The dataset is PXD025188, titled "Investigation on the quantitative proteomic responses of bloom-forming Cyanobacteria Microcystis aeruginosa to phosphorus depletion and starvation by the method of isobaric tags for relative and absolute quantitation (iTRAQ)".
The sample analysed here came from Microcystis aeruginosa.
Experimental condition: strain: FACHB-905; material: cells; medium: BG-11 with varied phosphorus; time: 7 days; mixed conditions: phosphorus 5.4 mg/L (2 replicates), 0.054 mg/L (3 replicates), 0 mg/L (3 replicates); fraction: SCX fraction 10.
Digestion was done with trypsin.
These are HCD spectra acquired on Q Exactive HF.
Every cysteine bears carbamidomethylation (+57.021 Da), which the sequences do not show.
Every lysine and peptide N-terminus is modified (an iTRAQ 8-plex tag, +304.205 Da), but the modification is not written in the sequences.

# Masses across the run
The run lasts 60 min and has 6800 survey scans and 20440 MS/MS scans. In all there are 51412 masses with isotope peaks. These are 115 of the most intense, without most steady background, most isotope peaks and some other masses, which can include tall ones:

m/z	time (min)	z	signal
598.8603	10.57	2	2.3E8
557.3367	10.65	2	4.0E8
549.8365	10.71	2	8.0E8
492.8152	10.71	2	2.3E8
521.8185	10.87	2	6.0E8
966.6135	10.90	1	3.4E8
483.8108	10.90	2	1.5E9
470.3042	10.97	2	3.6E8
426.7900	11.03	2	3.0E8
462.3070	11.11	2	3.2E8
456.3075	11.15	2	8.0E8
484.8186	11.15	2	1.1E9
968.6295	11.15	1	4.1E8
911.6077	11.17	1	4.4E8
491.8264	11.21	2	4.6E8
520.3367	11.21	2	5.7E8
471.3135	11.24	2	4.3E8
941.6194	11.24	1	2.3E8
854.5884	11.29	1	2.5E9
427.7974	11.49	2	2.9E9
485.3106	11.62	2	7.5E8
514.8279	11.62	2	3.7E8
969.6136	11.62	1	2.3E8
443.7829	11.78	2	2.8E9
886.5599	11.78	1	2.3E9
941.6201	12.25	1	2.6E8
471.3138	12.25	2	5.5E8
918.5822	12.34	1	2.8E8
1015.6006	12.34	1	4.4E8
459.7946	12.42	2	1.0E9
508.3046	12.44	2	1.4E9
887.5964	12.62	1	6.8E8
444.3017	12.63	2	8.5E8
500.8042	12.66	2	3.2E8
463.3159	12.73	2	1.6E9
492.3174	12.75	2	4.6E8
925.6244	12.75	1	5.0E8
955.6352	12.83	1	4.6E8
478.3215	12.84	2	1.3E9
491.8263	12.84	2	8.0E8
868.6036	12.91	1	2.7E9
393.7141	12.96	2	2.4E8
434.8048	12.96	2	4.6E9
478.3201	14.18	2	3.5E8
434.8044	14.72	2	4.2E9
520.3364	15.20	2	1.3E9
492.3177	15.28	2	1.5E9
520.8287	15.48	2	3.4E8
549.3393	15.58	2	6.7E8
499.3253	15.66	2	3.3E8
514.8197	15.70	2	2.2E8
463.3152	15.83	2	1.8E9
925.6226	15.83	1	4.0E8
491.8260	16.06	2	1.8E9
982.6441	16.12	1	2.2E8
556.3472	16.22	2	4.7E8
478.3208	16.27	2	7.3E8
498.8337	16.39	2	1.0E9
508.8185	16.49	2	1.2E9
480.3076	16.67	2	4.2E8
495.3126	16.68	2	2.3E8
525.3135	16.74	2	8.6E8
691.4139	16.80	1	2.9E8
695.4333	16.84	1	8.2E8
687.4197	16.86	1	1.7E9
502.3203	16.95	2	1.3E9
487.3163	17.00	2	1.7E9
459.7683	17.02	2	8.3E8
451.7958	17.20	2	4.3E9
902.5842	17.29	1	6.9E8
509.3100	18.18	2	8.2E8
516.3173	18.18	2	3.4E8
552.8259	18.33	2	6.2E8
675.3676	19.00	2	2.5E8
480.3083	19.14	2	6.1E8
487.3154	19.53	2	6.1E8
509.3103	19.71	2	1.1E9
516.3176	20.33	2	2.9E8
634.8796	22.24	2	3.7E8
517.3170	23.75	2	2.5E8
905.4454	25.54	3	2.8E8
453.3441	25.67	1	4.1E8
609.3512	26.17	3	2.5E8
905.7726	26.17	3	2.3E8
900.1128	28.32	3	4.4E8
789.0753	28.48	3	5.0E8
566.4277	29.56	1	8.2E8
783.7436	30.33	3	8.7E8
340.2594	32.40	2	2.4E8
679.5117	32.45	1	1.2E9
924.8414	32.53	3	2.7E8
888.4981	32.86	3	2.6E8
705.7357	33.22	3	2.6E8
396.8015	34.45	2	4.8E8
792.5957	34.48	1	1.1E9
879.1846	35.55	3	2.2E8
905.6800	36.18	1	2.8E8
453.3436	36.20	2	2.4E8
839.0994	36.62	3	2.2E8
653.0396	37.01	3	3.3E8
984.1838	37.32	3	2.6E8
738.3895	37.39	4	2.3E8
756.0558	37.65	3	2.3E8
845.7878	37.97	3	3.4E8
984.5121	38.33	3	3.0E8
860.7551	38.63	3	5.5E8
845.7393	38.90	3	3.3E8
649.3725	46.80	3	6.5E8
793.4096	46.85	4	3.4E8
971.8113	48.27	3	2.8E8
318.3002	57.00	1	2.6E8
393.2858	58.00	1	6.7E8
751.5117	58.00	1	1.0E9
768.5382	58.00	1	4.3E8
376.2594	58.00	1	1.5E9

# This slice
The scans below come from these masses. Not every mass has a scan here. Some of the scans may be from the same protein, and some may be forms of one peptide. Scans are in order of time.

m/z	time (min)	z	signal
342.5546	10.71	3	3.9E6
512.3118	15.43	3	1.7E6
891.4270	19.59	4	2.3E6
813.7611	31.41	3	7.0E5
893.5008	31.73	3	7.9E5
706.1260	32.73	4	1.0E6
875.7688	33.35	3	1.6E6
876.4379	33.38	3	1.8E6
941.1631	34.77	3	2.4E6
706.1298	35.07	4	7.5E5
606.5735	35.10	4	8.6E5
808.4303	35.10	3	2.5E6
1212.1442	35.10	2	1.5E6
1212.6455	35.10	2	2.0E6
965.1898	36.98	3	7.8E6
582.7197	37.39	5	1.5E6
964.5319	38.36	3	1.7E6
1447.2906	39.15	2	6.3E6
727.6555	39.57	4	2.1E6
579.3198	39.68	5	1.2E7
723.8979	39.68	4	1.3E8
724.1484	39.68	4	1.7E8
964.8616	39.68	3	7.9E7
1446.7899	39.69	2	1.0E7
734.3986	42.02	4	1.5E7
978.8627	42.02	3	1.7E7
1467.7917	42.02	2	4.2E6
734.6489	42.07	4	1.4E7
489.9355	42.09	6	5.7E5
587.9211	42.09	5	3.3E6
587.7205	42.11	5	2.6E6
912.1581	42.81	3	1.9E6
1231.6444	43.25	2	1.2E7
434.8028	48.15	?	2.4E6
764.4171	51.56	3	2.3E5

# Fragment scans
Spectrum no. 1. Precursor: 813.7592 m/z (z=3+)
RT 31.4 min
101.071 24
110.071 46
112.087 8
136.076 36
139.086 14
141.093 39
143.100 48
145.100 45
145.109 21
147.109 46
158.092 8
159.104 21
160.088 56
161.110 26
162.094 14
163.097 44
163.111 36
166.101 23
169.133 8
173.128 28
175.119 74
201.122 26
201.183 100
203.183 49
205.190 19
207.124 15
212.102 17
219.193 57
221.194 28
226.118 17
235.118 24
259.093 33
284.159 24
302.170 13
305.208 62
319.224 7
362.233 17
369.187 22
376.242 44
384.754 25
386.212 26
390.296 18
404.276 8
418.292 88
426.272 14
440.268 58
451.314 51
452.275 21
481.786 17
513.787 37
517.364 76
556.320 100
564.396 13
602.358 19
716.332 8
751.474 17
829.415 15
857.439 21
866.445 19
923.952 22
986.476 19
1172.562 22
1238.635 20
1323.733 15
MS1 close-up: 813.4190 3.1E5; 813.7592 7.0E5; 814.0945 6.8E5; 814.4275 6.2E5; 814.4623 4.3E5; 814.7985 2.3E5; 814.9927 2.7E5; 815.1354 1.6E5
What each peak is: 175.119 [y1 +R], 386.212 [y3 +PN], 556.320 [y5 +GL], 857.439 [y8 +SVD], 986.476 [y9 +E], 1172.562 [y10 +W], 418.292 [b1 +I], 517.364 [b2 +V], 751.474 [b4 +PH], 376.242 [b4++], 440.268 [b5++ +Q], 513.787 [b6++ +M(ox)], 158.092 [y1-NH3], 369.187 [y3-NH3], 390.296 [a1], 101.071 [Q immonium], 110.071 [H immonium], 112.087 [R-NH3 immonium], 305.208 [intact tag]
First choice: IVPHQM(ox)IQWESVDGLPNR (confident, 99%)
Source protein: Cyclase/dehydrase (MAE_55300, B0JGT6)

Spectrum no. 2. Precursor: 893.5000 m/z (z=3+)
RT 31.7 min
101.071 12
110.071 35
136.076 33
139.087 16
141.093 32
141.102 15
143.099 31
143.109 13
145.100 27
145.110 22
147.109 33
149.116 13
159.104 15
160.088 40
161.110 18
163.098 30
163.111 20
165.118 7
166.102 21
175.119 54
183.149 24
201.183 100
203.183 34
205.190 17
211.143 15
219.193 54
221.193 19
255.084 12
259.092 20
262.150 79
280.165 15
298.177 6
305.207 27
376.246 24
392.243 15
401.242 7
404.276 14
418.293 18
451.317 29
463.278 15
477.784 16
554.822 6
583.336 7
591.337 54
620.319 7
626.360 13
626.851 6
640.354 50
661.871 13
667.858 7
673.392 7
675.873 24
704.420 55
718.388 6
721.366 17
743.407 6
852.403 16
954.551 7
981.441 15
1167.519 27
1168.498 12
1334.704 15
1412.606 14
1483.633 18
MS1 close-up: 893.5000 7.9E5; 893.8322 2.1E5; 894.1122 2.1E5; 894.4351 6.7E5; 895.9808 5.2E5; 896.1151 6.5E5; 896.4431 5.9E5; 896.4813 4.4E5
What each peak is: 175.119 [y1 +R], 262.150 [y2 +S], 1334.704 [y9], 667.858 [y9++], 718.388 [y10++ +T], 392.243 [b1 +S], 463.278 [b2 +A], 591.337 [b3 +Q], 704.420 [b4 +L], 280.165 [int(PIS-H2O)], 298.177 [int(PIS)], 101.071 [Q immonium]
First choice: SAQLPISLETPIGKEEDSR (probable, 90%)
Source protein: RNA polymerase sigma factor SigA (sigA, B0JGK3)

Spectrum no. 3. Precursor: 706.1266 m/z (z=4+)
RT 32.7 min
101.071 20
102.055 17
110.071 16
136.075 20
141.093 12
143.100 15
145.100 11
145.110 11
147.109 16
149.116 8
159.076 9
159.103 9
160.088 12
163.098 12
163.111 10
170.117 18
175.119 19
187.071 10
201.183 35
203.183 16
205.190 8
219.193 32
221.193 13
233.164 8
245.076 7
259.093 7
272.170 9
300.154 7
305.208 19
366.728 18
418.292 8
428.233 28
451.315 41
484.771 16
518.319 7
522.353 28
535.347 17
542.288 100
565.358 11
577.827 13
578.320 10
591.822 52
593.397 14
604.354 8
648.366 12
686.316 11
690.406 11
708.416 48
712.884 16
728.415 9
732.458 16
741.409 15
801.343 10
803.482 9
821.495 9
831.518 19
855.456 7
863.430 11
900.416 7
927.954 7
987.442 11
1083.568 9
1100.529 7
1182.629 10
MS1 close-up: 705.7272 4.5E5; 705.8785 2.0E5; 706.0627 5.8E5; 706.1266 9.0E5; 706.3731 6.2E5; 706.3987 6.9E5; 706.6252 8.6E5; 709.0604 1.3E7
What each peak is: 451.315 [y1 +K], 522.353 [y2 +A], 593.397 [y3 +A], 708.416 [y4 +N(deam)], 821.495 [y5 +I], 418.292 [b1 +L], 604.354 [b3 +GE], 741.409 [b4 +H], 855.456 [b5 +N], 428.233 [b5++], 484.771 [b6++ +I], 1083.568 [b7 +D], 542.288 [b7++], 1182.629 [b8 +V], 591.822 [b8++], 648.366 [b9++ +L], 712.884 [b10++ +E], 863.430 [b13++ +GN(deam)E], 690.406 [y4-H2O], 159.076 [int(GE-CO)], 187.071 [int(GE)], 245.076 [int(N(deam)E)], 300.154 [int(LEG)], 101.071 [Q immonium], 102.055 [E immonium], 110.071 [H immonium]
First choice: LGEHNIDVLEGN(deam)EQFIN(deam)AAK (likely, 75%); alternatively LGEHNIDVLEGNEQFIN(deam)AAK via the M+1 peak (unlikely, 15%); alternatively LGEHNIDVLEGNEQ(deam)FIN(deam)AAK (unlikely, 5%)
Source protein: Trypsin (P00761, Sus scrofa), a common contaminant

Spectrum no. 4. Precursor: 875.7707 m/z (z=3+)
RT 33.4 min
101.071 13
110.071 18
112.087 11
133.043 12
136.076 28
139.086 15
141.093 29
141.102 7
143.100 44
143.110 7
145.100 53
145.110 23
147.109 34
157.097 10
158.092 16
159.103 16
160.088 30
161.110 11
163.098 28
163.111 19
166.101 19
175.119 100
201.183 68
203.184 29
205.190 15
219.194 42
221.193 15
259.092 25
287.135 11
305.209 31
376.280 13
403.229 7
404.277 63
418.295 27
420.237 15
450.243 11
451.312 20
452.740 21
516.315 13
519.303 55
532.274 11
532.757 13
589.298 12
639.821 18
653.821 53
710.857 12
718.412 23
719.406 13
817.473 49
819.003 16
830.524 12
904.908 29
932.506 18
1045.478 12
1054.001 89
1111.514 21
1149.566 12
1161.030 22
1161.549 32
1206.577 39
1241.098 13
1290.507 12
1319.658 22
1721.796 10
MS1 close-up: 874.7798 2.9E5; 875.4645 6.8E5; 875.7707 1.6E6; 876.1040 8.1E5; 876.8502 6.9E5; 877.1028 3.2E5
What each peak is: 175.119 [y1 +R], 403.229 [y3 +VE], 516.315 [y4 +L], 718.412 [y6 +TT], 817.473 [y7 +V], 932.506 [y8 +D], 1149.566 [y10 +GC], 1206.577 [y11 +G], 1319.658 [y12 +I], 1721.796 [y15 +CLE], 1054.001 [y18++ +NRD], 1111.514 [y19++ +N(deam)], 404.277 [b1 +V], 519.303 [b2 +N(deam)], 452.740 [b5++ +NRD], 532.757 [b6++ +C], 589.298 [b7++ +L], 653.821 [b8++ +E], 904.908 [b13++], 158.092 [y1-NH3], 287.135 [y2-NH3], 1045.478 [y18-NH3++], 376.280 [a1], 112.087 [R-NH3 immonium], 133.043 [C(cam) immonium]
First choice: VN(deam)NRDCLEIGGCDVTTLVER (confident, 99%)
Source protein: Diaminopimelate decarboxylase (lysA, B0JI64)

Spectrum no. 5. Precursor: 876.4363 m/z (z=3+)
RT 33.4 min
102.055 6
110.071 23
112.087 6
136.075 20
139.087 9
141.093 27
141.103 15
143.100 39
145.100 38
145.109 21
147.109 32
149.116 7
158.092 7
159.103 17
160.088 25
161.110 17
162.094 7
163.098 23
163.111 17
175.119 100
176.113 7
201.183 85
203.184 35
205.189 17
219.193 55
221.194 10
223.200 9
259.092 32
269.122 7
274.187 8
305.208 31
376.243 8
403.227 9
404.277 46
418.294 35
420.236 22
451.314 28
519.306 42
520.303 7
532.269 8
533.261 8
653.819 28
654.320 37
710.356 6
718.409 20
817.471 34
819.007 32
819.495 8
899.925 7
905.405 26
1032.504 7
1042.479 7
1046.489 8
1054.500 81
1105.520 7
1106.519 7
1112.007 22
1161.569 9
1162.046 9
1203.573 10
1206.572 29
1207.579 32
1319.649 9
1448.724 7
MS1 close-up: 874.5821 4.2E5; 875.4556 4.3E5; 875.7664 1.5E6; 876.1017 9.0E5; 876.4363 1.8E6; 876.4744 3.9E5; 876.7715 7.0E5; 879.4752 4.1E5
What each peak is: 175.119 [y1 +R], 403.227 [y3 +VE], 718.409 [y6 +TTL], 817.471 [y7 +V], 1206.572 [y11], 1319.649 [y12 +I], 1448.724 [y13 +E], 404.277 [b1 +V], 519.306 [b2 +N(deam)], 653.819 [b8++], 710.356 [b9++ +I], 1161.569 [b18++], 158.092 [y1-NH3], 1046.489 [b6-H2O], 102.055 [E immonium], 112.087 [R-NH3 immonium], 654.320 [b8++ 13C], 1207.579 [y11 13C]
First choice: VN(deam)NRDCLEIGGCDVTTLVER via the M+2 peak (probable, 90%)
Source protein: Diaminopimelate decarboxylase (lysA, B0JI64)

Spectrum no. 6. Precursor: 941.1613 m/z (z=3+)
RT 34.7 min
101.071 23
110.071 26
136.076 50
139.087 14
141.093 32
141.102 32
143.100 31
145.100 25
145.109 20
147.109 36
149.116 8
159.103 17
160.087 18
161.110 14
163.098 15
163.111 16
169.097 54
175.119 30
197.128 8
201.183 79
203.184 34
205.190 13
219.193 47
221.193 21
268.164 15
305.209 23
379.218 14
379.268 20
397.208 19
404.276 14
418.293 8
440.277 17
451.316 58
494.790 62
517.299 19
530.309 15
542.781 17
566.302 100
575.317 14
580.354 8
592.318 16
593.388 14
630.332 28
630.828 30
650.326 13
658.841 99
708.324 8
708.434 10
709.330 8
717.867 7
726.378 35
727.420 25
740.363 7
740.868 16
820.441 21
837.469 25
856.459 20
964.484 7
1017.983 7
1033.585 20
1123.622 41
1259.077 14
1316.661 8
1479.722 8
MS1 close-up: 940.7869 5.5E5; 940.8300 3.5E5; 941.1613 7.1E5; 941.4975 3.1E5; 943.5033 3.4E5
What each peak is: nothing assigned
First choice: no peptide assigned

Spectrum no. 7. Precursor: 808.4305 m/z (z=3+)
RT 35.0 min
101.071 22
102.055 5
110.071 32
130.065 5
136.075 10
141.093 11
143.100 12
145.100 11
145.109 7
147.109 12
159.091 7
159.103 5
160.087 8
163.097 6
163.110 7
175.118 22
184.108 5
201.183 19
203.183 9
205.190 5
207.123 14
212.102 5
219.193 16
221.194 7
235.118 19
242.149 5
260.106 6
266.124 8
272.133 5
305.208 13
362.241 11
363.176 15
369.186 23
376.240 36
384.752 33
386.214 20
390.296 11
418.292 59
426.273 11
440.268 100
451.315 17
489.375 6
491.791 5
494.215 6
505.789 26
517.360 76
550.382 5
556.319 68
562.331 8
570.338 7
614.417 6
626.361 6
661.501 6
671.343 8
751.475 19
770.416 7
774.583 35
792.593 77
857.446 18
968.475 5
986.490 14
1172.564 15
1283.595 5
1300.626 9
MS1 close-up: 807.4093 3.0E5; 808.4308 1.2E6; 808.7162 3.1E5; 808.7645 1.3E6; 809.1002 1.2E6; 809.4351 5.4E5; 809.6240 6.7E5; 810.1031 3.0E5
Against scan 1, the neutral mass is about 15.99 Da lighter. The peaks in common include scan 1's b4++, b5++, y1, y3, y5, y8, y9 and y10. Shifted by that mass, divided by the ion's charge: that scan's b6++ to 505.789.
What each peak is: 175.118 [y1 +R], 386.214 [y3 +PN], 556.319 [y5 +GL], 671.343 [y6 +D], 770.416 [y7 +V], 857.446 [y8 +S], 986.490 [y9 +E], 1172.564 [y10 +W], 1300.626 [y11 +Q], 418.292 [b1 +I], 517.360 [b2 +V], 614.417 [b3 +P], 751.475 [b4 +H], 376.240 [b4++], 440.268 [b5++ +Q], 505.789 [b6++ +M], 562.331 [b7++ +I], 626.361 [b8++ +Q], 272.133 [y2-NH3], 369.186 [y3-NH3], 968.475 [y9-H2O], 1283.595 [y11-NH3], 390.296 [a1], 489.375 [a2], 184.108 [int(PN-CO)], 207.123 [int(PH-CO)], 212.102 [int(PN)], 235.118 [int(PH)], 242.149 [int(IQ)], 260.106 [int(QM)], 266.124 [int(HQ)], 363.176 [int(PHQ)], 494.215 [int(PHQM)], 101.071 [Q immonium], 102.055 [E immonium], 110.071 [H immonium], 159.091 [W immonium]
First choice: IVPHQMIQWESVDGLPNR (confident, 99%)
Source protein: Cyclase/dehydrase (MAE_55300, B0JGT6)

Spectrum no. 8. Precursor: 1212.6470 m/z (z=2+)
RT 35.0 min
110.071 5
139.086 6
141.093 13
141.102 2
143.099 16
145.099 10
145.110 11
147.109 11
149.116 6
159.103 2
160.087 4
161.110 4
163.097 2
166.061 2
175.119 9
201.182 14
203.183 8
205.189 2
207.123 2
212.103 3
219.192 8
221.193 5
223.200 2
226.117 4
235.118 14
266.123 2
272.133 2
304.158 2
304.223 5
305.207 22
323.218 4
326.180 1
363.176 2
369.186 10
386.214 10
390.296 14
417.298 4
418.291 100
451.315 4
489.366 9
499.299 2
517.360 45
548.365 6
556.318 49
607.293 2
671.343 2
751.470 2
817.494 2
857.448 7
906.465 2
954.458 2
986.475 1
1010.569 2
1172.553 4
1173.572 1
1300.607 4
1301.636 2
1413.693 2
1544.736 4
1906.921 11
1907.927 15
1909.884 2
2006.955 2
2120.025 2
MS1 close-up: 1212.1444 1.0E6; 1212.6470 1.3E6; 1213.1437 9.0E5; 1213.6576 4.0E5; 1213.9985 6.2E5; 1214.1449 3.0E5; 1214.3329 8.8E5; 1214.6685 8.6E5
What each peak is: 175.119 [y1 +R], 386.214 [y3 +PN], 499.299 [y4 +L], 556.318 [y5 +G], 671.343 [y6 +D], 857.448 [y8 +SV], 986.475 [y9 +E], 1172.553 [y10 +W], 1300.607 [y11 +Q], 1413.693 [y12 +I], 1544.736 [y13 +M], 1906.921 [y16 +PHQ], 418.291 [b1 +I], 517.360 [b2 +V], 751.470 [b4 +PH], 1010.569 [b6 +QM], 272.133 [y2-NH3], 369.186 [y3-NH3], 1907.927 [b14-NH3], 390.296 [a1], 489.366 [a2], 207.123 [int(PH-CO)], 212.103 [int(PN)], 235.118 [int(PH)], 266.123 [int(HQ)], 363.176 [int(PHQ)], 607.293 [int(PHQMI)], 110.071 [H immonium]
First choice: IVPHQMIQWESVDGLPNR via the M+1 peak (confident, 99%)
Source protein: Cyclase/dehydrase (MAE_55300, B0JGT6)

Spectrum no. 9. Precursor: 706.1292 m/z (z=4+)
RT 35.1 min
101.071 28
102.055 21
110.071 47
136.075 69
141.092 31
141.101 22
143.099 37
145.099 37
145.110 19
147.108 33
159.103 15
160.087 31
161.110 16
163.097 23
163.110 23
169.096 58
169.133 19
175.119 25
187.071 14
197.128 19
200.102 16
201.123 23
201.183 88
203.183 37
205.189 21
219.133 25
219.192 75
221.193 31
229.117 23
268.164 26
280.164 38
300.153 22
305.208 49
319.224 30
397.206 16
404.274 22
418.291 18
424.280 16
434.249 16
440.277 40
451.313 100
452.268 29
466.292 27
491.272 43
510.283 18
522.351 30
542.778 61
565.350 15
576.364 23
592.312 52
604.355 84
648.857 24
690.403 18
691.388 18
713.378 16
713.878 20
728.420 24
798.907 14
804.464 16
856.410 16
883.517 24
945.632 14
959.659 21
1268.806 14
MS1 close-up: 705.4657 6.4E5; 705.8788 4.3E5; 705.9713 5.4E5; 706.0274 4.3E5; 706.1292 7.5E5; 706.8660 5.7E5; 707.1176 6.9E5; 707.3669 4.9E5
What each peak is: 451.313 [y1 +K], 522.351 [y2 +A], 418.291 [b1 +L], 604.355 [b3 +GE], 542.778 [b7++], 592.312 [b8++ +V], 648.857 [b9++ +L], 713.378 [b10++ +E], 798.907 [b12++ +GN], 690.403 [y4-NH3], 576.364 [a3], 300.153 [int(LEG)], 101.071 [Q immonium], 102.055 [E immonium], 110.071 [H immonium], 305.208 [intact tag], 713.878 [b10++ 13C]
First choice: LGEHN(deam)IDVLEGNEQFINAAK via the M+1 peak (probable, 85%); alternatively something unlisted (unlikely, 15%)
Source protein: Trypsin (P00761, Sus scrofa), a common contaminant

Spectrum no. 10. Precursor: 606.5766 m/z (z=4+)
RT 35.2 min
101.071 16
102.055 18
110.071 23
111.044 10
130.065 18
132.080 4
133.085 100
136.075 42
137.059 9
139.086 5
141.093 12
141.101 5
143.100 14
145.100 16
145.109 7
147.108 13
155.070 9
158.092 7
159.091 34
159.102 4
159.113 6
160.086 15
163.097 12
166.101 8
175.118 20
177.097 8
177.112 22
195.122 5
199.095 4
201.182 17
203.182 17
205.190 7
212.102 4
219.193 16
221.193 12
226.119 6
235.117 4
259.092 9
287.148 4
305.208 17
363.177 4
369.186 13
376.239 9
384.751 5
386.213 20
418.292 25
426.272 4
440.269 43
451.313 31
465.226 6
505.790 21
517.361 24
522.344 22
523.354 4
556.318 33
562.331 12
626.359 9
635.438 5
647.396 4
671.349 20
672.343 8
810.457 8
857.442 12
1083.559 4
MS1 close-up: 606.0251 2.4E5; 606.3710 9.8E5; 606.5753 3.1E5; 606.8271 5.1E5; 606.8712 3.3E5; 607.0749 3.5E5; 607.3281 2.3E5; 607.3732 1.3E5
The same neutral mass as scan 7, at another charge and at about the same time. The peaks in common include scan 7's b6++, b7++, b8++, y1, y3, y5, y6 and y8.
What each peak is: 175.118 [y1 +R], 386.213 [y3 +PN], 556.318 [y5 +GL], 671.349 [y6 +D], 857.442 [y8 +SV], 418.292 [b1 +I], 517.361 [b2 +V], 376.239 [b4++ +PH], 440.269 [b5++ +Q], 505.790 [b6++ +M], 562.331 [b7++ +I], 626.359 [b8++ +Q], 158.092 [y1-NH3], 369.186 [y3-NH3], 363.177 [int(PHQ)], 101.071 [Q immonium], 102.055 [E immonium], 110.071 [H immonium], 159.091 [W immonium], 305.208 [intact tag]
First choice: IVPHQMIQWESVDGLPNR (confident, 99%)
Source protein: Cyclase/dehydrase (MAE_55300, B0JGT6)

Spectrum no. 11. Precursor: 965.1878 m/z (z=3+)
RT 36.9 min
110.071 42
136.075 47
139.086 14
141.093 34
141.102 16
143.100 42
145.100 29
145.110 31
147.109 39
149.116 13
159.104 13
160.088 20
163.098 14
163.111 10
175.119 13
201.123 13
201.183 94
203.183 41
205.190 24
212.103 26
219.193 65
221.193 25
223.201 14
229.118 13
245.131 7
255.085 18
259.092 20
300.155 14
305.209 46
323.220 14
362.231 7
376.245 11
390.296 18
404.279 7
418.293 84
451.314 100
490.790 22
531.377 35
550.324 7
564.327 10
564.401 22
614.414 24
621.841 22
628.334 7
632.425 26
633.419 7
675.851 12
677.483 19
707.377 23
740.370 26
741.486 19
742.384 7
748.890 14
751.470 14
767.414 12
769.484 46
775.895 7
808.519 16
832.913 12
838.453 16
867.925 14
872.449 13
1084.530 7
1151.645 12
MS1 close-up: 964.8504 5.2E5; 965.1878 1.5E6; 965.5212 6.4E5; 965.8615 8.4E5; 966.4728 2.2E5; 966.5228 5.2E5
What each peak is: 451.314 [y1 +K], 564.401 [y2 +I], 677.483 [y3 +L], 808.519 [y4 +M], 1151.645 [y7 +N(deam)DI], 418.293 [b1 +I], 531.377 [b2 +I], 632.425 [b3 +T], 769.484 [b4 +H], 490.790 [b6++ +PN], 564.327 [b7++ +F], 621.841 [b8++ +N(deam)], 707.377 [b10++ +GN], 614.414 [b3-H2O], 751.470 [b4-H2O], 376.245 [b4-H2O++], 748.890 [b11-H2O++], 390.296 [a1], 741.486 [a4], 110.071 [H immonium], 305.209 [intact tag]
First choice: IITHPNFN(deam)GNTLDN(deam)DIMLIK (likely, 80%); alternatively IITHPNFN(deam)GN(deam)TLDNDIMLIK (unlikely, 10%)
Source protein: Trypsin (P00761, Sus scrofa), a common contaminant

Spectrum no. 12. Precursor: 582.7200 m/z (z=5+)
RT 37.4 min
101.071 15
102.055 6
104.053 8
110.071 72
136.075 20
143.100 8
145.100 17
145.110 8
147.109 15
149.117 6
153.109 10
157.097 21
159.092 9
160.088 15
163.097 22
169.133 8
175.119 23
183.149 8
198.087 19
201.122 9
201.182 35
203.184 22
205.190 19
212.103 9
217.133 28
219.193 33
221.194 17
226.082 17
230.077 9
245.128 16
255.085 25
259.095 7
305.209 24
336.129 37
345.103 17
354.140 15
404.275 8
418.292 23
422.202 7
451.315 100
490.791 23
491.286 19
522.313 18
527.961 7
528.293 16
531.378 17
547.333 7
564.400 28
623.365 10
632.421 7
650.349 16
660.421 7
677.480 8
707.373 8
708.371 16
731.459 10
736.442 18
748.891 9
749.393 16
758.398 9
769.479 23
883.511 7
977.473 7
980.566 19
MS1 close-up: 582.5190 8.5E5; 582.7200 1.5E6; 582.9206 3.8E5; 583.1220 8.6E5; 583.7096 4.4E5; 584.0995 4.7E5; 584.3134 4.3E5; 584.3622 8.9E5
What each peak is: 451.315 [y1 +K], 564.400 [y2 +I], 677.480 [y3 +L], 418.292 [b1 +I], 531.378 [b2 +I], 632.421 [b3 +T], 769.479 [b4 +H], 980.566 [b6 +PN], 490.791 [b6++], 650.349 [b9++ +FN(deam)G], 707.373 [b10++ +N], 748.891 [b11-H2O++], 977.473 [b15-H2O++], 345.103 [int(DND)], 104.053 [M immonium], 110.071 [H immonium], 305.209 [intact tag], 749.393 [b11-H2O++ 13C]
First choice: IITHPNFN(deam)GNTLDNDIM(ox)LIK via the M+1 peak (likely, 80%); alternatively something unlisted (unlikely, 20%)
Source protein: Trypsin (P00761, Sus scrofa), a common contaminant, if the peptide is right

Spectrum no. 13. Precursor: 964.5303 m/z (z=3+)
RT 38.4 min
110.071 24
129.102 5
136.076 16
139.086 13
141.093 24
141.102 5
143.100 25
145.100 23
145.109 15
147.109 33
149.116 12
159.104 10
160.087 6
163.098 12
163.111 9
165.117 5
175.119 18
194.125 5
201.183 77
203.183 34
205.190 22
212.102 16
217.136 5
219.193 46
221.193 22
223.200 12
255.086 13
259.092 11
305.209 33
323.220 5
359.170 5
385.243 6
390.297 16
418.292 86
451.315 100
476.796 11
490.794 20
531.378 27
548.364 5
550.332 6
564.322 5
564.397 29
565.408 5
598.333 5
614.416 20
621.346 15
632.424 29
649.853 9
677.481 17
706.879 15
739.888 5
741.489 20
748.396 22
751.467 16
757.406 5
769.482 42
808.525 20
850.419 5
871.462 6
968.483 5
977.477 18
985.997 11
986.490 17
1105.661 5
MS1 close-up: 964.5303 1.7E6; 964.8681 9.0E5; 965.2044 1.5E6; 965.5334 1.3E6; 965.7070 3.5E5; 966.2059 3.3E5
What each peak is: 451.315 [y1 +K], 564.397 [y2 +I], 677.481 [y3 +L], 808.525 [y4 +M], 418.292 [b1 +I], 531.378 [b2 +I], 632.424 [b3 +T], 769.482 [b4 +H], 385.243 [b4++], 490.794 [b6++ +PN], 564.322 [b7++ +F], 621.346 [b8++ +N], 649.853 [b9++ +G], 706.879 [b10++ +N], 757.406 [b11++ +T], 871.462 [b13++ +LD], 985.997 [b15++ +ND], 614.416 [b3-H2O], 751.467 [b4-H2O], 748.396 [b11-H2O++], 977.477 [b15-NH3++], 390.297 [a1], 741.489 [a4], 212.102 [int(PN)], 359.170 [int(PNF)], 110.071 [H immonium], 305.209 [intact tag], 986.490 [b15++ 13C]
First choice: IITHPNFNGNTLDNDIMLIK (confident, 99%)
Source protein: Trypsin (P00761, Sus scrofa), a common contaminant

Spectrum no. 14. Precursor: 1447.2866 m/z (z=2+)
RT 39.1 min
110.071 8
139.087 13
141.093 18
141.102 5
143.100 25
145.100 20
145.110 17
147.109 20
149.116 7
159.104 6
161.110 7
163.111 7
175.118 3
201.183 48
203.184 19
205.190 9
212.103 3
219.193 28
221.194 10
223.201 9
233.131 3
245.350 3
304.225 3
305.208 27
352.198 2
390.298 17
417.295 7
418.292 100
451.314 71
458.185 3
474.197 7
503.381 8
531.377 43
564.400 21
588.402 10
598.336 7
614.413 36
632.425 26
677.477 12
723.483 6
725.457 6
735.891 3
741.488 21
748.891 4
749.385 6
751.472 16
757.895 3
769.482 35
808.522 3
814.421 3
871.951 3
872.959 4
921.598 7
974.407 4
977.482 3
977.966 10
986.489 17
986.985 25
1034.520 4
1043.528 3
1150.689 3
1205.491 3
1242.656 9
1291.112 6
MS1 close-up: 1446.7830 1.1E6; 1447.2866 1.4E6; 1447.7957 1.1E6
What each peak is: 451.314 [y1 +K], 564.400 [y2 +I], 677.477 [y3 +L], 808.522 [y4 +M], 921.598 [y5 +I], 1150.689 [y7 +ND], 418.292 [b1 +I], 531.377 [b2 +I], 632.425 [b3 +T], 769.482 [b4 +H], 1242.656 [b8], 757.895 [b11++ +GNT], 814.421 [b12++ +L], 871.951 [b13++ +D], 986.489 [b15++ +ND], 614.413 [b3-H2O], 751.472 [b4-H2O], 748.891 [b11-H2O++], 749.385 [b11-NH3++], 977.482 [b15-H2O++], 977.966 [b15-NH3++], 1034.520 [b16-NH3++], 390.298 [a1], 503.381 [a2], 741.488 [a4], 352.198 [int(ITH)], 458.185 [int(LDND)], 474.197 [int(PN(deam)FN)], 110.071 [H immonium], 305.208 [intact tag], 986.985 [b15++ 13C]
First choice: IITHPN(deam)FNGNTLDNDIMLIK via the M+1 peak (likely, 75%); alternatively IITHPNFN(deam)GNTLDN(deam)DIMLIK (unlikely, 10%); alternatively IITHPNFNGN(deam)TLDNDIMLIK via the M+1 peak (unlikely, 5%)
Source protein: Trypsin (P00761, Sus scrofa), a common contaminant

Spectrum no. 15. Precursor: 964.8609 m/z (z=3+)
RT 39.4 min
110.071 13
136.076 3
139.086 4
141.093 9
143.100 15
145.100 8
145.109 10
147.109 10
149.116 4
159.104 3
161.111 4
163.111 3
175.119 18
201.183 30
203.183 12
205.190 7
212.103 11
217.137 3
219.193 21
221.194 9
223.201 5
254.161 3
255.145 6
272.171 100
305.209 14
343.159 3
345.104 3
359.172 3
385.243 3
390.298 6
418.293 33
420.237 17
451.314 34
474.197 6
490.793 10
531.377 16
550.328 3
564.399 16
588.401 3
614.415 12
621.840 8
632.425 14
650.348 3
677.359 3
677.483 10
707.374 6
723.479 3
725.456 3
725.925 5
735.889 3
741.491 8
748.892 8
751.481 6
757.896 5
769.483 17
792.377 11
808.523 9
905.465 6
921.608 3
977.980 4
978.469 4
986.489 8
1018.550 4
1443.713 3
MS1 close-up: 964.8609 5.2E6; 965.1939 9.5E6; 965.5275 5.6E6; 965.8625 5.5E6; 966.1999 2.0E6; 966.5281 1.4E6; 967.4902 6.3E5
Relative to scan 13, this peptide measures about 0.99 Da heavier. Recurring here: that scan's b3, b4, b4++, b6++, y1, y2, y3 and y4. Moved by the same mass, divided by the ion's charge: that scan's b8++ to 621.840, b9++ to 650.348, b10++ to 707.374, b11++ to 757.896, b15++ to 986.489.
What each peak is: 451.314 [y1 +K], 564.399 [y2 +I], 677.483 [y3 +L], 808.523 [y4 +M], 921.608 [y5 +I], 418.293 [b1 +I], 531.377 [b2 +I], 632.425 [b3 +T], 769.483 [b4 +H], 385.243 [b4++], 490.793 [b6++ +PN], 621.840 [b8++ +FN(deam)], 650.348 [b9++ +G], 707.374 [b10++ +N], 757.896 [b11++ +T], 986.489 [b15++], 614.415 [b3-H2O], 748.892 [b11-H2O++], 977.980 [b15-NH3++], 390.298 [a1], 741.491 [a4], 343.159 [int(LDN)], 345.104 [int(DND)], 359.172 [int(PNF)], 474.197 [int(PNFN(deam))], 110.071 [H immonium], 305.209 [intact tag]
First choice: IITHPNFN(deam)GNTLDNDIMLIK (probable, 95%)
Source protein: Trypsin (P00761, Sus scrofa), a common contaminant

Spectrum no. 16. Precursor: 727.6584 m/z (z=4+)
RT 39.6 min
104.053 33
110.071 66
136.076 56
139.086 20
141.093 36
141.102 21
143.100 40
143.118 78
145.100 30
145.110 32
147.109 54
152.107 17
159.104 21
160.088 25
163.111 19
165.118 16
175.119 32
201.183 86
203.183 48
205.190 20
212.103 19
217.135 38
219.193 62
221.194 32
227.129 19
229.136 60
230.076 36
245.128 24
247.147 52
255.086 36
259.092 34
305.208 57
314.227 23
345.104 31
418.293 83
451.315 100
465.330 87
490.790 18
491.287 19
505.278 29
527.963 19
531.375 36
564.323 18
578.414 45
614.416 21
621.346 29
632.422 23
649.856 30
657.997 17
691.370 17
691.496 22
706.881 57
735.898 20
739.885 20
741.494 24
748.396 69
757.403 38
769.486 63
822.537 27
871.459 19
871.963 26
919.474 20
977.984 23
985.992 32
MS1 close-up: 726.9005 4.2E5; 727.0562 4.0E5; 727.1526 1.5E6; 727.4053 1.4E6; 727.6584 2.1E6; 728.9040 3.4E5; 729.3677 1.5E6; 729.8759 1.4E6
Compared with scan 13, the neutral mass is about 16.04 Da heavier. The peaks in common include that scan's b7++, b8++, b9++, b10++, b11++, b13++, b15++ and y1.
What each peak is: 451.315 [y1 +K], 418.293 [b1 +I], 531.375 [b2 +I], 632.422 [b3 +T], 769.486 [b4 +H], 490.790 [b6++ +PN], 564.323 [b7++ +F], 621.346 [b8++ +N], 649.856 [b9++ +G], 706.881 [b10++ +N], 757.403 [b11++ +T], 871.459 [b13++ +LD], 985.992 [b15++ +ND], 614.416 [b3-H2O], 748.396 [b11-H2O++], 919.474 [b14-H2O++], 345.104 [int(DND)], 104.053 [M immonium], 110.071 [H immonium], 305.208 [intact tag], 491.287 [b6++ 13C], 871.963 [b13++ 13C]
First choice: IITHPNFNGNTLDNDIM(ox)LIK (probable, 90%)
Source protein: Trypsin (P00761, Sus scrofa), a common contaminant

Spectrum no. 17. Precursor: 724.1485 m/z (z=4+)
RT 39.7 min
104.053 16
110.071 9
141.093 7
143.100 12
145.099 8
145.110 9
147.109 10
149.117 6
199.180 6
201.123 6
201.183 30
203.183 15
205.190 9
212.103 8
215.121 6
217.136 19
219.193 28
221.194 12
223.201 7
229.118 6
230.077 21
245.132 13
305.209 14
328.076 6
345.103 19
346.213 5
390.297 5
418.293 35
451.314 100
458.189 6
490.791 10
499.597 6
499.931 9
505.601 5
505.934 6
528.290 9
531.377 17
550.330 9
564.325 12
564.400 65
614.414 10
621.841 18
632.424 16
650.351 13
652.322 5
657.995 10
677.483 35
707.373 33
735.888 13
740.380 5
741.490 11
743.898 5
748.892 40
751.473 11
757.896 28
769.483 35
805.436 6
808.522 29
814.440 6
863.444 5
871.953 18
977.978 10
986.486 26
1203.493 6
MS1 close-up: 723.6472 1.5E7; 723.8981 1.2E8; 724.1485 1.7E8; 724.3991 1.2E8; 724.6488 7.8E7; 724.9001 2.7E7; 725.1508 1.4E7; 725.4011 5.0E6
What each peak is: 451.314 [y1 +K], 564.400 [y2 +I], 677.483 [y3 +L], 808.522 [y4 +M], 418.293 [b1 +I], 531.377 [b2 +I], 632.424 [b3 +T], 769.483 [b4 +H], 490.791 [b6++ +PN], 564.325 [b7++ +F], 621.841 [b8++ +N(deam)], 650.351 [b9++ +G], 707.373 [b10++ +N], 757.896 [b11++ +T], 814.440 [b12++ +L], 871.953 [b13++ +D], 986.486 [b15++ +ND], 614.414 [b3-H2O], 751.473 [b4-H2O], 748.892 [b11-H2O++], 805.436 [b12-H2O++], 863.444 [b13-NH3++], 977.978 [b15-NH3++], 390.297 [a1], 741.490 [a4], 201.123 [int(LD-CO)], 212.103 [int(PN)], 217.136 [int(IM-CO)], 229.118 [int(LD)], 230.077 [int(DN)], 245.132 [int(IM)], 345.103 [int(DND)], 104.053 [M immonium], 110.071 [H immonium], 305.209 [intact tag]
First choice: IITHPNFN(deam)GNTLDNDIMLIK via the M+1 peak (probable, 90%)
Source protein: Trypsin (P00761, Sus scrofa), a common contaminant

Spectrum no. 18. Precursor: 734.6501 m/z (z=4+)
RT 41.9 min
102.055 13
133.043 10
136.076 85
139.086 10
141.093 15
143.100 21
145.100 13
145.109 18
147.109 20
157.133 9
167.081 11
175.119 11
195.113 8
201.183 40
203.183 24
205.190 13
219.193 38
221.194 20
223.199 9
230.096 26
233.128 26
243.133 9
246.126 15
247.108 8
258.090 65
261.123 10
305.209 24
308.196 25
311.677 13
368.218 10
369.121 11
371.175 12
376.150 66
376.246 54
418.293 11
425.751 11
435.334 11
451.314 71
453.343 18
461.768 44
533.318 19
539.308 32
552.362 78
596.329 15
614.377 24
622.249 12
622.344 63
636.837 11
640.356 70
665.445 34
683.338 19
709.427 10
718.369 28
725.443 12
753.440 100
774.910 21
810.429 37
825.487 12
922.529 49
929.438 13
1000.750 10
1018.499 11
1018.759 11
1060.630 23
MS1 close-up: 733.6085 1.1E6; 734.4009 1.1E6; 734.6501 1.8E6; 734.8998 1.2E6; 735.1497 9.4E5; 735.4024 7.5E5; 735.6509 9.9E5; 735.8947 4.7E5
What each peak is: 451.314 [y1 +K], 552.362 [y2 +T], 665.445 [y3 +I], 825.487 [y4 +C], 922.529 [y5 +P], 461.768 [y5++], 376.246 [b1 +A], 539.308 [b2 +Y], 640.356 [b3 +T], 753.440 [b4 +L], 1060.630 [b7 +PPL], 622.344 [b3-H2O], 725.443 [a4], 195.113 [int(PP)], 230.096 [int(PC-CO)], 233.128 [int(PY-CO)], 243.133 [int(LE)], 258.090 [int(PC)], 261.123 [int(PY)], 308.196 [int(LPP)], 371.175 [int(PCI)], 376.150 [int(PYD)], 683.338 [int(PPLPYD)], 102.055 [E immonium], 133.043 [C(cam) immonium], 136.076 [Y immonium], 305.209 [intact tag]
First choice: AYTLPPLPYDYTALEPCITK via the M+1 peak (confident, 99%)
Source protein: Superoxide dismutase (sodB, B0JGF5)

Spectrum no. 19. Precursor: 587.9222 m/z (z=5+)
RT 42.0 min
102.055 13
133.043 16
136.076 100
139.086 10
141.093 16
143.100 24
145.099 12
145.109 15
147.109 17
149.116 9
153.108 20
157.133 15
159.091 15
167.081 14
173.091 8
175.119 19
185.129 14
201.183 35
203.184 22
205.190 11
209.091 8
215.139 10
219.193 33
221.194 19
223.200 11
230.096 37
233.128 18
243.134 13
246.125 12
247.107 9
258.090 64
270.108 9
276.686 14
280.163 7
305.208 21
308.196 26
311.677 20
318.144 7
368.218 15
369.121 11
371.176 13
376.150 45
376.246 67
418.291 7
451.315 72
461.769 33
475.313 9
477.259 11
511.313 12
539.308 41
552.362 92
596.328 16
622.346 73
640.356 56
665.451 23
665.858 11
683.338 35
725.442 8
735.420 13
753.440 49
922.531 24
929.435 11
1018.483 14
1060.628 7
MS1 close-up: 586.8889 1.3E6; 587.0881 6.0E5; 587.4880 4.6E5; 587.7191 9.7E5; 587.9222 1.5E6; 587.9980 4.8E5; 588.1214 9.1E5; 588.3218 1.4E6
What each peak is: 451.315 [y1 +K], 552.362 [y2 +T], 276.686 [y2++], 665.451 [y3 +I], 922.531 [y5 +PC], 461.769 [y5++], 376.246 [b1 +A], 539.308 [b2 +Y], 640.356 [b3 +T], 753.440 [b4 +L], 1060.628 [b7 +PPL], 622.346 [b3-H2O], 735.420 [b4-H2O], 511.313 [a2], 725.442 [a4], 157.133 [int(AL-CO)], 173.091 [int(TA)], 185.129 [int(AL)], 215.139 [int(TL)], 230.096 [int(PC-CO)], 243.134 [int(LE)], 258.090 [int(PC)], 308.196 [int(LPP)], 376.150 [int(PYD)], 683.338 [int(PPLPYD)], 102.055 [E immonium], 133.043 [C(cam) immonium], 136.076 [Y immonium], 305.208 [intact tag]
First choice: AYTLPPLPYDYTALEPCITK via the M+1 peak (probable, 90%)
Source protein: Superoxide dismutase (sodB, B0JGF5)

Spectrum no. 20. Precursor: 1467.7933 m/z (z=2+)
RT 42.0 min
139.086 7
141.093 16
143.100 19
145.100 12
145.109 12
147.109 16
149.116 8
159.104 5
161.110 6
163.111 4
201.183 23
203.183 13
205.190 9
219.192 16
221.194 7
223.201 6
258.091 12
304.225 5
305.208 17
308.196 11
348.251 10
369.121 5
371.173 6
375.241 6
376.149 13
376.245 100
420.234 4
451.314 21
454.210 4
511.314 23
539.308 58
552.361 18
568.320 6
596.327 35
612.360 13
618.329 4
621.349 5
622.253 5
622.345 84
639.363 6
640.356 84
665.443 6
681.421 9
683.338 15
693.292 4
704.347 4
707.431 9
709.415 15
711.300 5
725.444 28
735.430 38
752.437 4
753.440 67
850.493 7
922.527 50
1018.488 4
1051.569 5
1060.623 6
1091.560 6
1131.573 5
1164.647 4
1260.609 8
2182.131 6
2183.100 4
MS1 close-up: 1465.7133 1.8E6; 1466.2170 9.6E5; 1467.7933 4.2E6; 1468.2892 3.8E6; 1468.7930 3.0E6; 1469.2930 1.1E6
What each peak is: 451.314 [y1 +K], 552.361 [y2 +T], 665.443 [y3 +I], 922.527 [y5 +PC], 1051.569 [y6 +E], 1164.647 [y7 +L], 2182.131 [y16], 1091.560 [y16++], 376.245 [b1 +A], 539.308 [b2 +Y], 640.356 [b3 +T], 753.440 [b4 +L], 850.493 [b5 +P], 1060.623 [b7 +PL], 622.345 [b3-H2O], 735.430 [b4-H2O], 348.251 [a1], 511.314 [a2], 612.360 [a3], 725.444 [a4], 258.091 [int(PC)], 308.196 [int(LPP)], 371.173 [int(PCI)], 376.149 [int(PYD)], 683.338 [int(PPLPYD)], 305.208 [intact tag]
First choice: AYTLPPLPYDYTALEPCITK (confident, 99%)
Source protein: Superoxide dismutase (sodB, B0JGF5)

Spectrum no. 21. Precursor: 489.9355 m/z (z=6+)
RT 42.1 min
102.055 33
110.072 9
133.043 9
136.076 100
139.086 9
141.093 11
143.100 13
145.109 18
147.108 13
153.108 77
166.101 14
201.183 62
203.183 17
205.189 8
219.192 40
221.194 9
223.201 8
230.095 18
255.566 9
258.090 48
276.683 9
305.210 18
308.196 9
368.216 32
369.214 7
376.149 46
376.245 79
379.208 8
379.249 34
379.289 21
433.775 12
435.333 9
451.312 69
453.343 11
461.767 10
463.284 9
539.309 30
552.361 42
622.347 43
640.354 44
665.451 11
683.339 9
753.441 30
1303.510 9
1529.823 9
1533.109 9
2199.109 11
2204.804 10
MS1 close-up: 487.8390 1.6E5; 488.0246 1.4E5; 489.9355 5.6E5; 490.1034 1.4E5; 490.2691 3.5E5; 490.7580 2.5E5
The same neutral mass as scan 20, in a different charge state and at about the same time. Recurring here: that scan's b1, b2, b3, b4, y1, y2 and y3.
What each peak is: 451.312 [y1 +K], 552.361 [y2 +T], 276.683 [y2++], 665.451 [y3 +I], 461.767 [y5++ +PC], 376.245 [b1 +A], 539.309 [b2 +Y], 640.354 [b3 +T], 753.441 [b4 +L], 622.347 [b3-H2O], 230.095 [int(PC-CO)], 258.090 [int(PC)], 308.196 [int(LPP)], 376.149 [int(PYD)], 102.055 [E immonium], 133.043 [C(cam) immonium], 136.076 [Y immonium], 305.210 [intact tag]
First choice: AYTLPPLPYDYTALEPCITK (probable, 90%)
Source protein: Superoxide dismutase (sodB, B0JGF5)

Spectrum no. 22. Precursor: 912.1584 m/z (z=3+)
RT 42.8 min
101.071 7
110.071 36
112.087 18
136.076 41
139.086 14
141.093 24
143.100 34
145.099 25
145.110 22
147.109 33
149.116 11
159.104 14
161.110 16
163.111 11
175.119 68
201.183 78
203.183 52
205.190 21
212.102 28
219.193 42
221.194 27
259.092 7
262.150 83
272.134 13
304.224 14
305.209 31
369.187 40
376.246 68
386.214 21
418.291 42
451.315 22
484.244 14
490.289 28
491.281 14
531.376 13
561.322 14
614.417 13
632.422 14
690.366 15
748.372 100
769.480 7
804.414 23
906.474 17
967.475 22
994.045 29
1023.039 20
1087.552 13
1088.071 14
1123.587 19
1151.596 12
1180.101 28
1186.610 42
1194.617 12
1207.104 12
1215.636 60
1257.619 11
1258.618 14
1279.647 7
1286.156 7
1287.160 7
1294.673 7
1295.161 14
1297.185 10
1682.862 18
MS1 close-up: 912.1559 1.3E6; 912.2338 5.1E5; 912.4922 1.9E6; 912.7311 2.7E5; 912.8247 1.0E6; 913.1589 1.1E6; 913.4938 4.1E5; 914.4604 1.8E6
What each peak is: 175.119 [y1 +R], 386.214 [y3 +PN], 748.372 [y6 +FNT], 1186.610 [y10], 1023.039 [y17++], 1087.552 [y18++ +E], 1180.101 [y20++ +NA], 376.246 [b1 +A], 490.289 [b2 +N], 561.322 [b3 +A], 690.366 [b4 +E], 804.414 [b5 +N], 967.475 [b6 +Y], 1151.596 [b8 +LA], 1279.647 [b9 +Q], 994.045 [b15++], 272.134 [y2-NH3], 369.187 [y3-NH3], 906.474 [precursor-NH3+++], 101.071 [Q immonium], 112.087 [R-NH3 immonium], 136.076 [Y immonium], 305.209 [intact tag]
First choice: ANAENYLAQLRPILDFNTPNR (confident, 99%)
Source protein: Tyrosine--tRNA ligase (tyrS, B0JFI3)

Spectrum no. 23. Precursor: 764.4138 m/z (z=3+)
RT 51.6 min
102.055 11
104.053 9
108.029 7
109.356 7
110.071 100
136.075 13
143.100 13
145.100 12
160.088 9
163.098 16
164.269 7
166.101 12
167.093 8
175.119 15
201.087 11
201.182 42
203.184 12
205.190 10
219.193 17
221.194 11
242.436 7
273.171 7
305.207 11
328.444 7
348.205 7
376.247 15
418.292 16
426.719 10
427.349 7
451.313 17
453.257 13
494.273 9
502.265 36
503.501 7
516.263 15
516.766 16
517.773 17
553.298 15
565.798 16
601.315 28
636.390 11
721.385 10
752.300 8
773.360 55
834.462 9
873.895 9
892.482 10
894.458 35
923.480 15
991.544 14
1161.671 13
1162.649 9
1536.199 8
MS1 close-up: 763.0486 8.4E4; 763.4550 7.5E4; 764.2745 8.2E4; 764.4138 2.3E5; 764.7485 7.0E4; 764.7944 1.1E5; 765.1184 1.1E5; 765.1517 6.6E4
What each peak is: 175.119 [y1 +R], 494.273 [y4 +FTA], 892.482 [y8], 991.544 [y9 +V], 1161.671 [y11 +AV], 376.247 [b1 +A], 894.458 [b6], 516.263 [b7++ +H], 565.798 [b8++ +V], 601.315 [b9++ +A], 110.071 [H immonium], 516.766 [b7++ 13C]
First choice: AFQDAGHVAVVIIGDFTAR (confident, 99%)
Source protein: Tyrosine--tRNA ligase (tyrS, B0JFI3)

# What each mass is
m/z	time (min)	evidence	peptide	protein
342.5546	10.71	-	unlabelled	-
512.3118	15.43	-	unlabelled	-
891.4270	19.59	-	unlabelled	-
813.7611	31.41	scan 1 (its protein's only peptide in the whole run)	IVPHQM(ox)IQWESVDGLPNR	Cyclase/dehydrase (B0JGT6) (rests on one peptide)
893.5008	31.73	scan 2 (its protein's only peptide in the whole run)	SAQLPISLETPIGKEEDSR	sigA (rests on one peptide)
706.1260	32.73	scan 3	LGEHNIDVLEGN(deam)EQFIN(deam)AAK (modification uncertain)	Trypsin (P00761) of Sus scrofa, a contaminant
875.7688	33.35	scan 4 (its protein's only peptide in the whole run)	VN(deam)NRDCLEIGGCDVTTLVER	lysA (rests on one peptide)
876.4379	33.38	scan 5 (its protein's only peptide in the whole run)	VN(deam)NRDCLEIGGCDVTTLVER via the M+2 peak	lysA (rests on one peptide)
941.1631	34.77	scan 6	unlabelled	-
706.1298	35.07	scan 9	LGEHN(deam)IDVLEGNEQFINAAK via the M+1 peak	Trypsin (P00761) of Sus scrofa, a contaminant
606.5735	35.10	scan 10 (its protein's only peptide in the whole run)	IVPHQMIQWESVDGLPNR	Cyclase/dehydrase (B0JGT6) (rests on one peptide)
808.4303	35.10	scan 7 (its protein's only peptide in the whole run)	IVPHQMIQWESVDGLPNR	Cyclase/dehydrase (B0JGT6) (rests on one peptide)
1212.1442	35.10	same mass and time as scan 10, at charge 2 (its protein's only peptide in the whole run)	IVPHQMIQWESVDGLPNR	Cyclase/dehydrase (B0JGT6) (rests on one peptide)
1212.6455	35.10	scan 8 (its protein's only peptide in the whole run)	IVPHQMIQWESVDGLPNR via the M+1 peak	Cyclase/dehydrase (B0JGT6) (rests on one peptide)
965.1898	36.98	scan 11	IITHPNFN(deam)GNTLDN(deam)DIMLIK (site uncertain)	Trypsin (P00761) of Sus scrofa, a contaminant
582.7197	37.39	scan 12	IITHPNFN(deam)GNTLDNDIM(ox)LIK via the M+1 peak (uncertain)	Trypsin (P00761) of Sus scrofa, a contaminant, if the peptide is right
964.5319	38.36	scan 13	IITHPNFNGNTLDNDIMLIK	Trypsin (P00761) of Sus scrofa, a contaminant
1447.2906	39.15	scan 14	IITHPN(deam)FNGNTLDNDIMLIK via the M+1 peak (modification uncertain)	Trypsin (P00761) of Sus scrofa, a contaminant
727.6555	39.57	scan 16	IITHPNFNGNTLDNDIM(ox)LIK	Trypsin (P00761) of Sus scrofa, a contaminant
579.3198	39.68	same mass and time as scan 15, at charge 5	IITHPNFN(deam)GNTLDNDIMLIK	Trypsin (P00761) of Sus scrofa, a contaminant
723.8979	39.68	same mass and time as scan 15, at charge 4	IITHPNFN(deam)GNTLDNDIMLIK	Trypsin (P00761) of Sus scrofa, a contaminant
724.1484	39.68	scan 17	IITHPNFN(deam)GNTLDNDIMLIK via the M+1 peak	Trypsin (P00761) of Sus scrofa, a contaminant
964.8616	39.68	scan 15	IITHPNFN(deam)GNTLDNDIMLIK	Trypsin (P00761) of Sus scrofa, a contaminant
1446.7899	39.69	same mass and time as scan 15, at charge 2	IITHPNFN(deam)GNTLDNDIMLIK	Trypsin (P00761) of Sus scrofa, a contaminant
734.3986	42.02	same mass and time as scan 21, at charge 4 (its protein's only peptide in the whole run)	AYTLPPLPYDYTALEPCITK	sodB (rests on one peptide)
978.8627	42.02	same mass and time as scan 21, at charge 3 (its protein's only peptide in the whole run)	AYTLPPLPYDYTALEPCITK	sodB (rests on one peptide)
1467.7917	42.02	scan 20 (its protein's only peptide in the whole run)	AYTLPPLPYDYTALEPCITK	sodB (rests on one peptide)
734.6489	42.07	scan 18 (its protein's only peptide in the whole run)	AYTLPPLPYDYTALEPCITK via the M+1 peak	sodB (rests on one peptide)
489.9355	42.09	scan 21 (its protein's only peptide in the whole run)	AYTLPPLPYDYTALEPCITK	sodB (rests on one peptide)
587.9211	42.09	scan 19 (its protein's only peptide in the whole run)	AYTLPPLPYDYTALEPCITK via the M+1 peak	sodB (rests on one peptide)
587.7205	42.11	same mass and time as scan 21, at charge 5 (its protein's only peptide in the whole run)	AYTLPPLPYDYTALEPCITK	sodB (rests on one peptide)
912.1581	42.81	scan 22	ANAENYLAQLRPILDFNTPNR	tyrS
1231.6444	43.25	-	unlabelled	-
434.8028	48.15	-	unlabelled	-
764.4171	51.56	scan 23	AFQDAGHVAVVIIGDFTAR	tyrS

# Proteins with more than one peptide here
- Scans 3, 9, 11, 13, 14, 15, 16 and 17: 2 peptides of Trypsin (P00761, Sus scrofa), a common contaminant. These scans cover residues 58-97 of its 231 residues. Scan 12 may belong here too.
- Scans 22 and 23: 2 peptides of Tyrosine--tRNA ligase (tyrS, B0JFI3). These scans cover residues 68-86 and 107-127 of its 405 residues.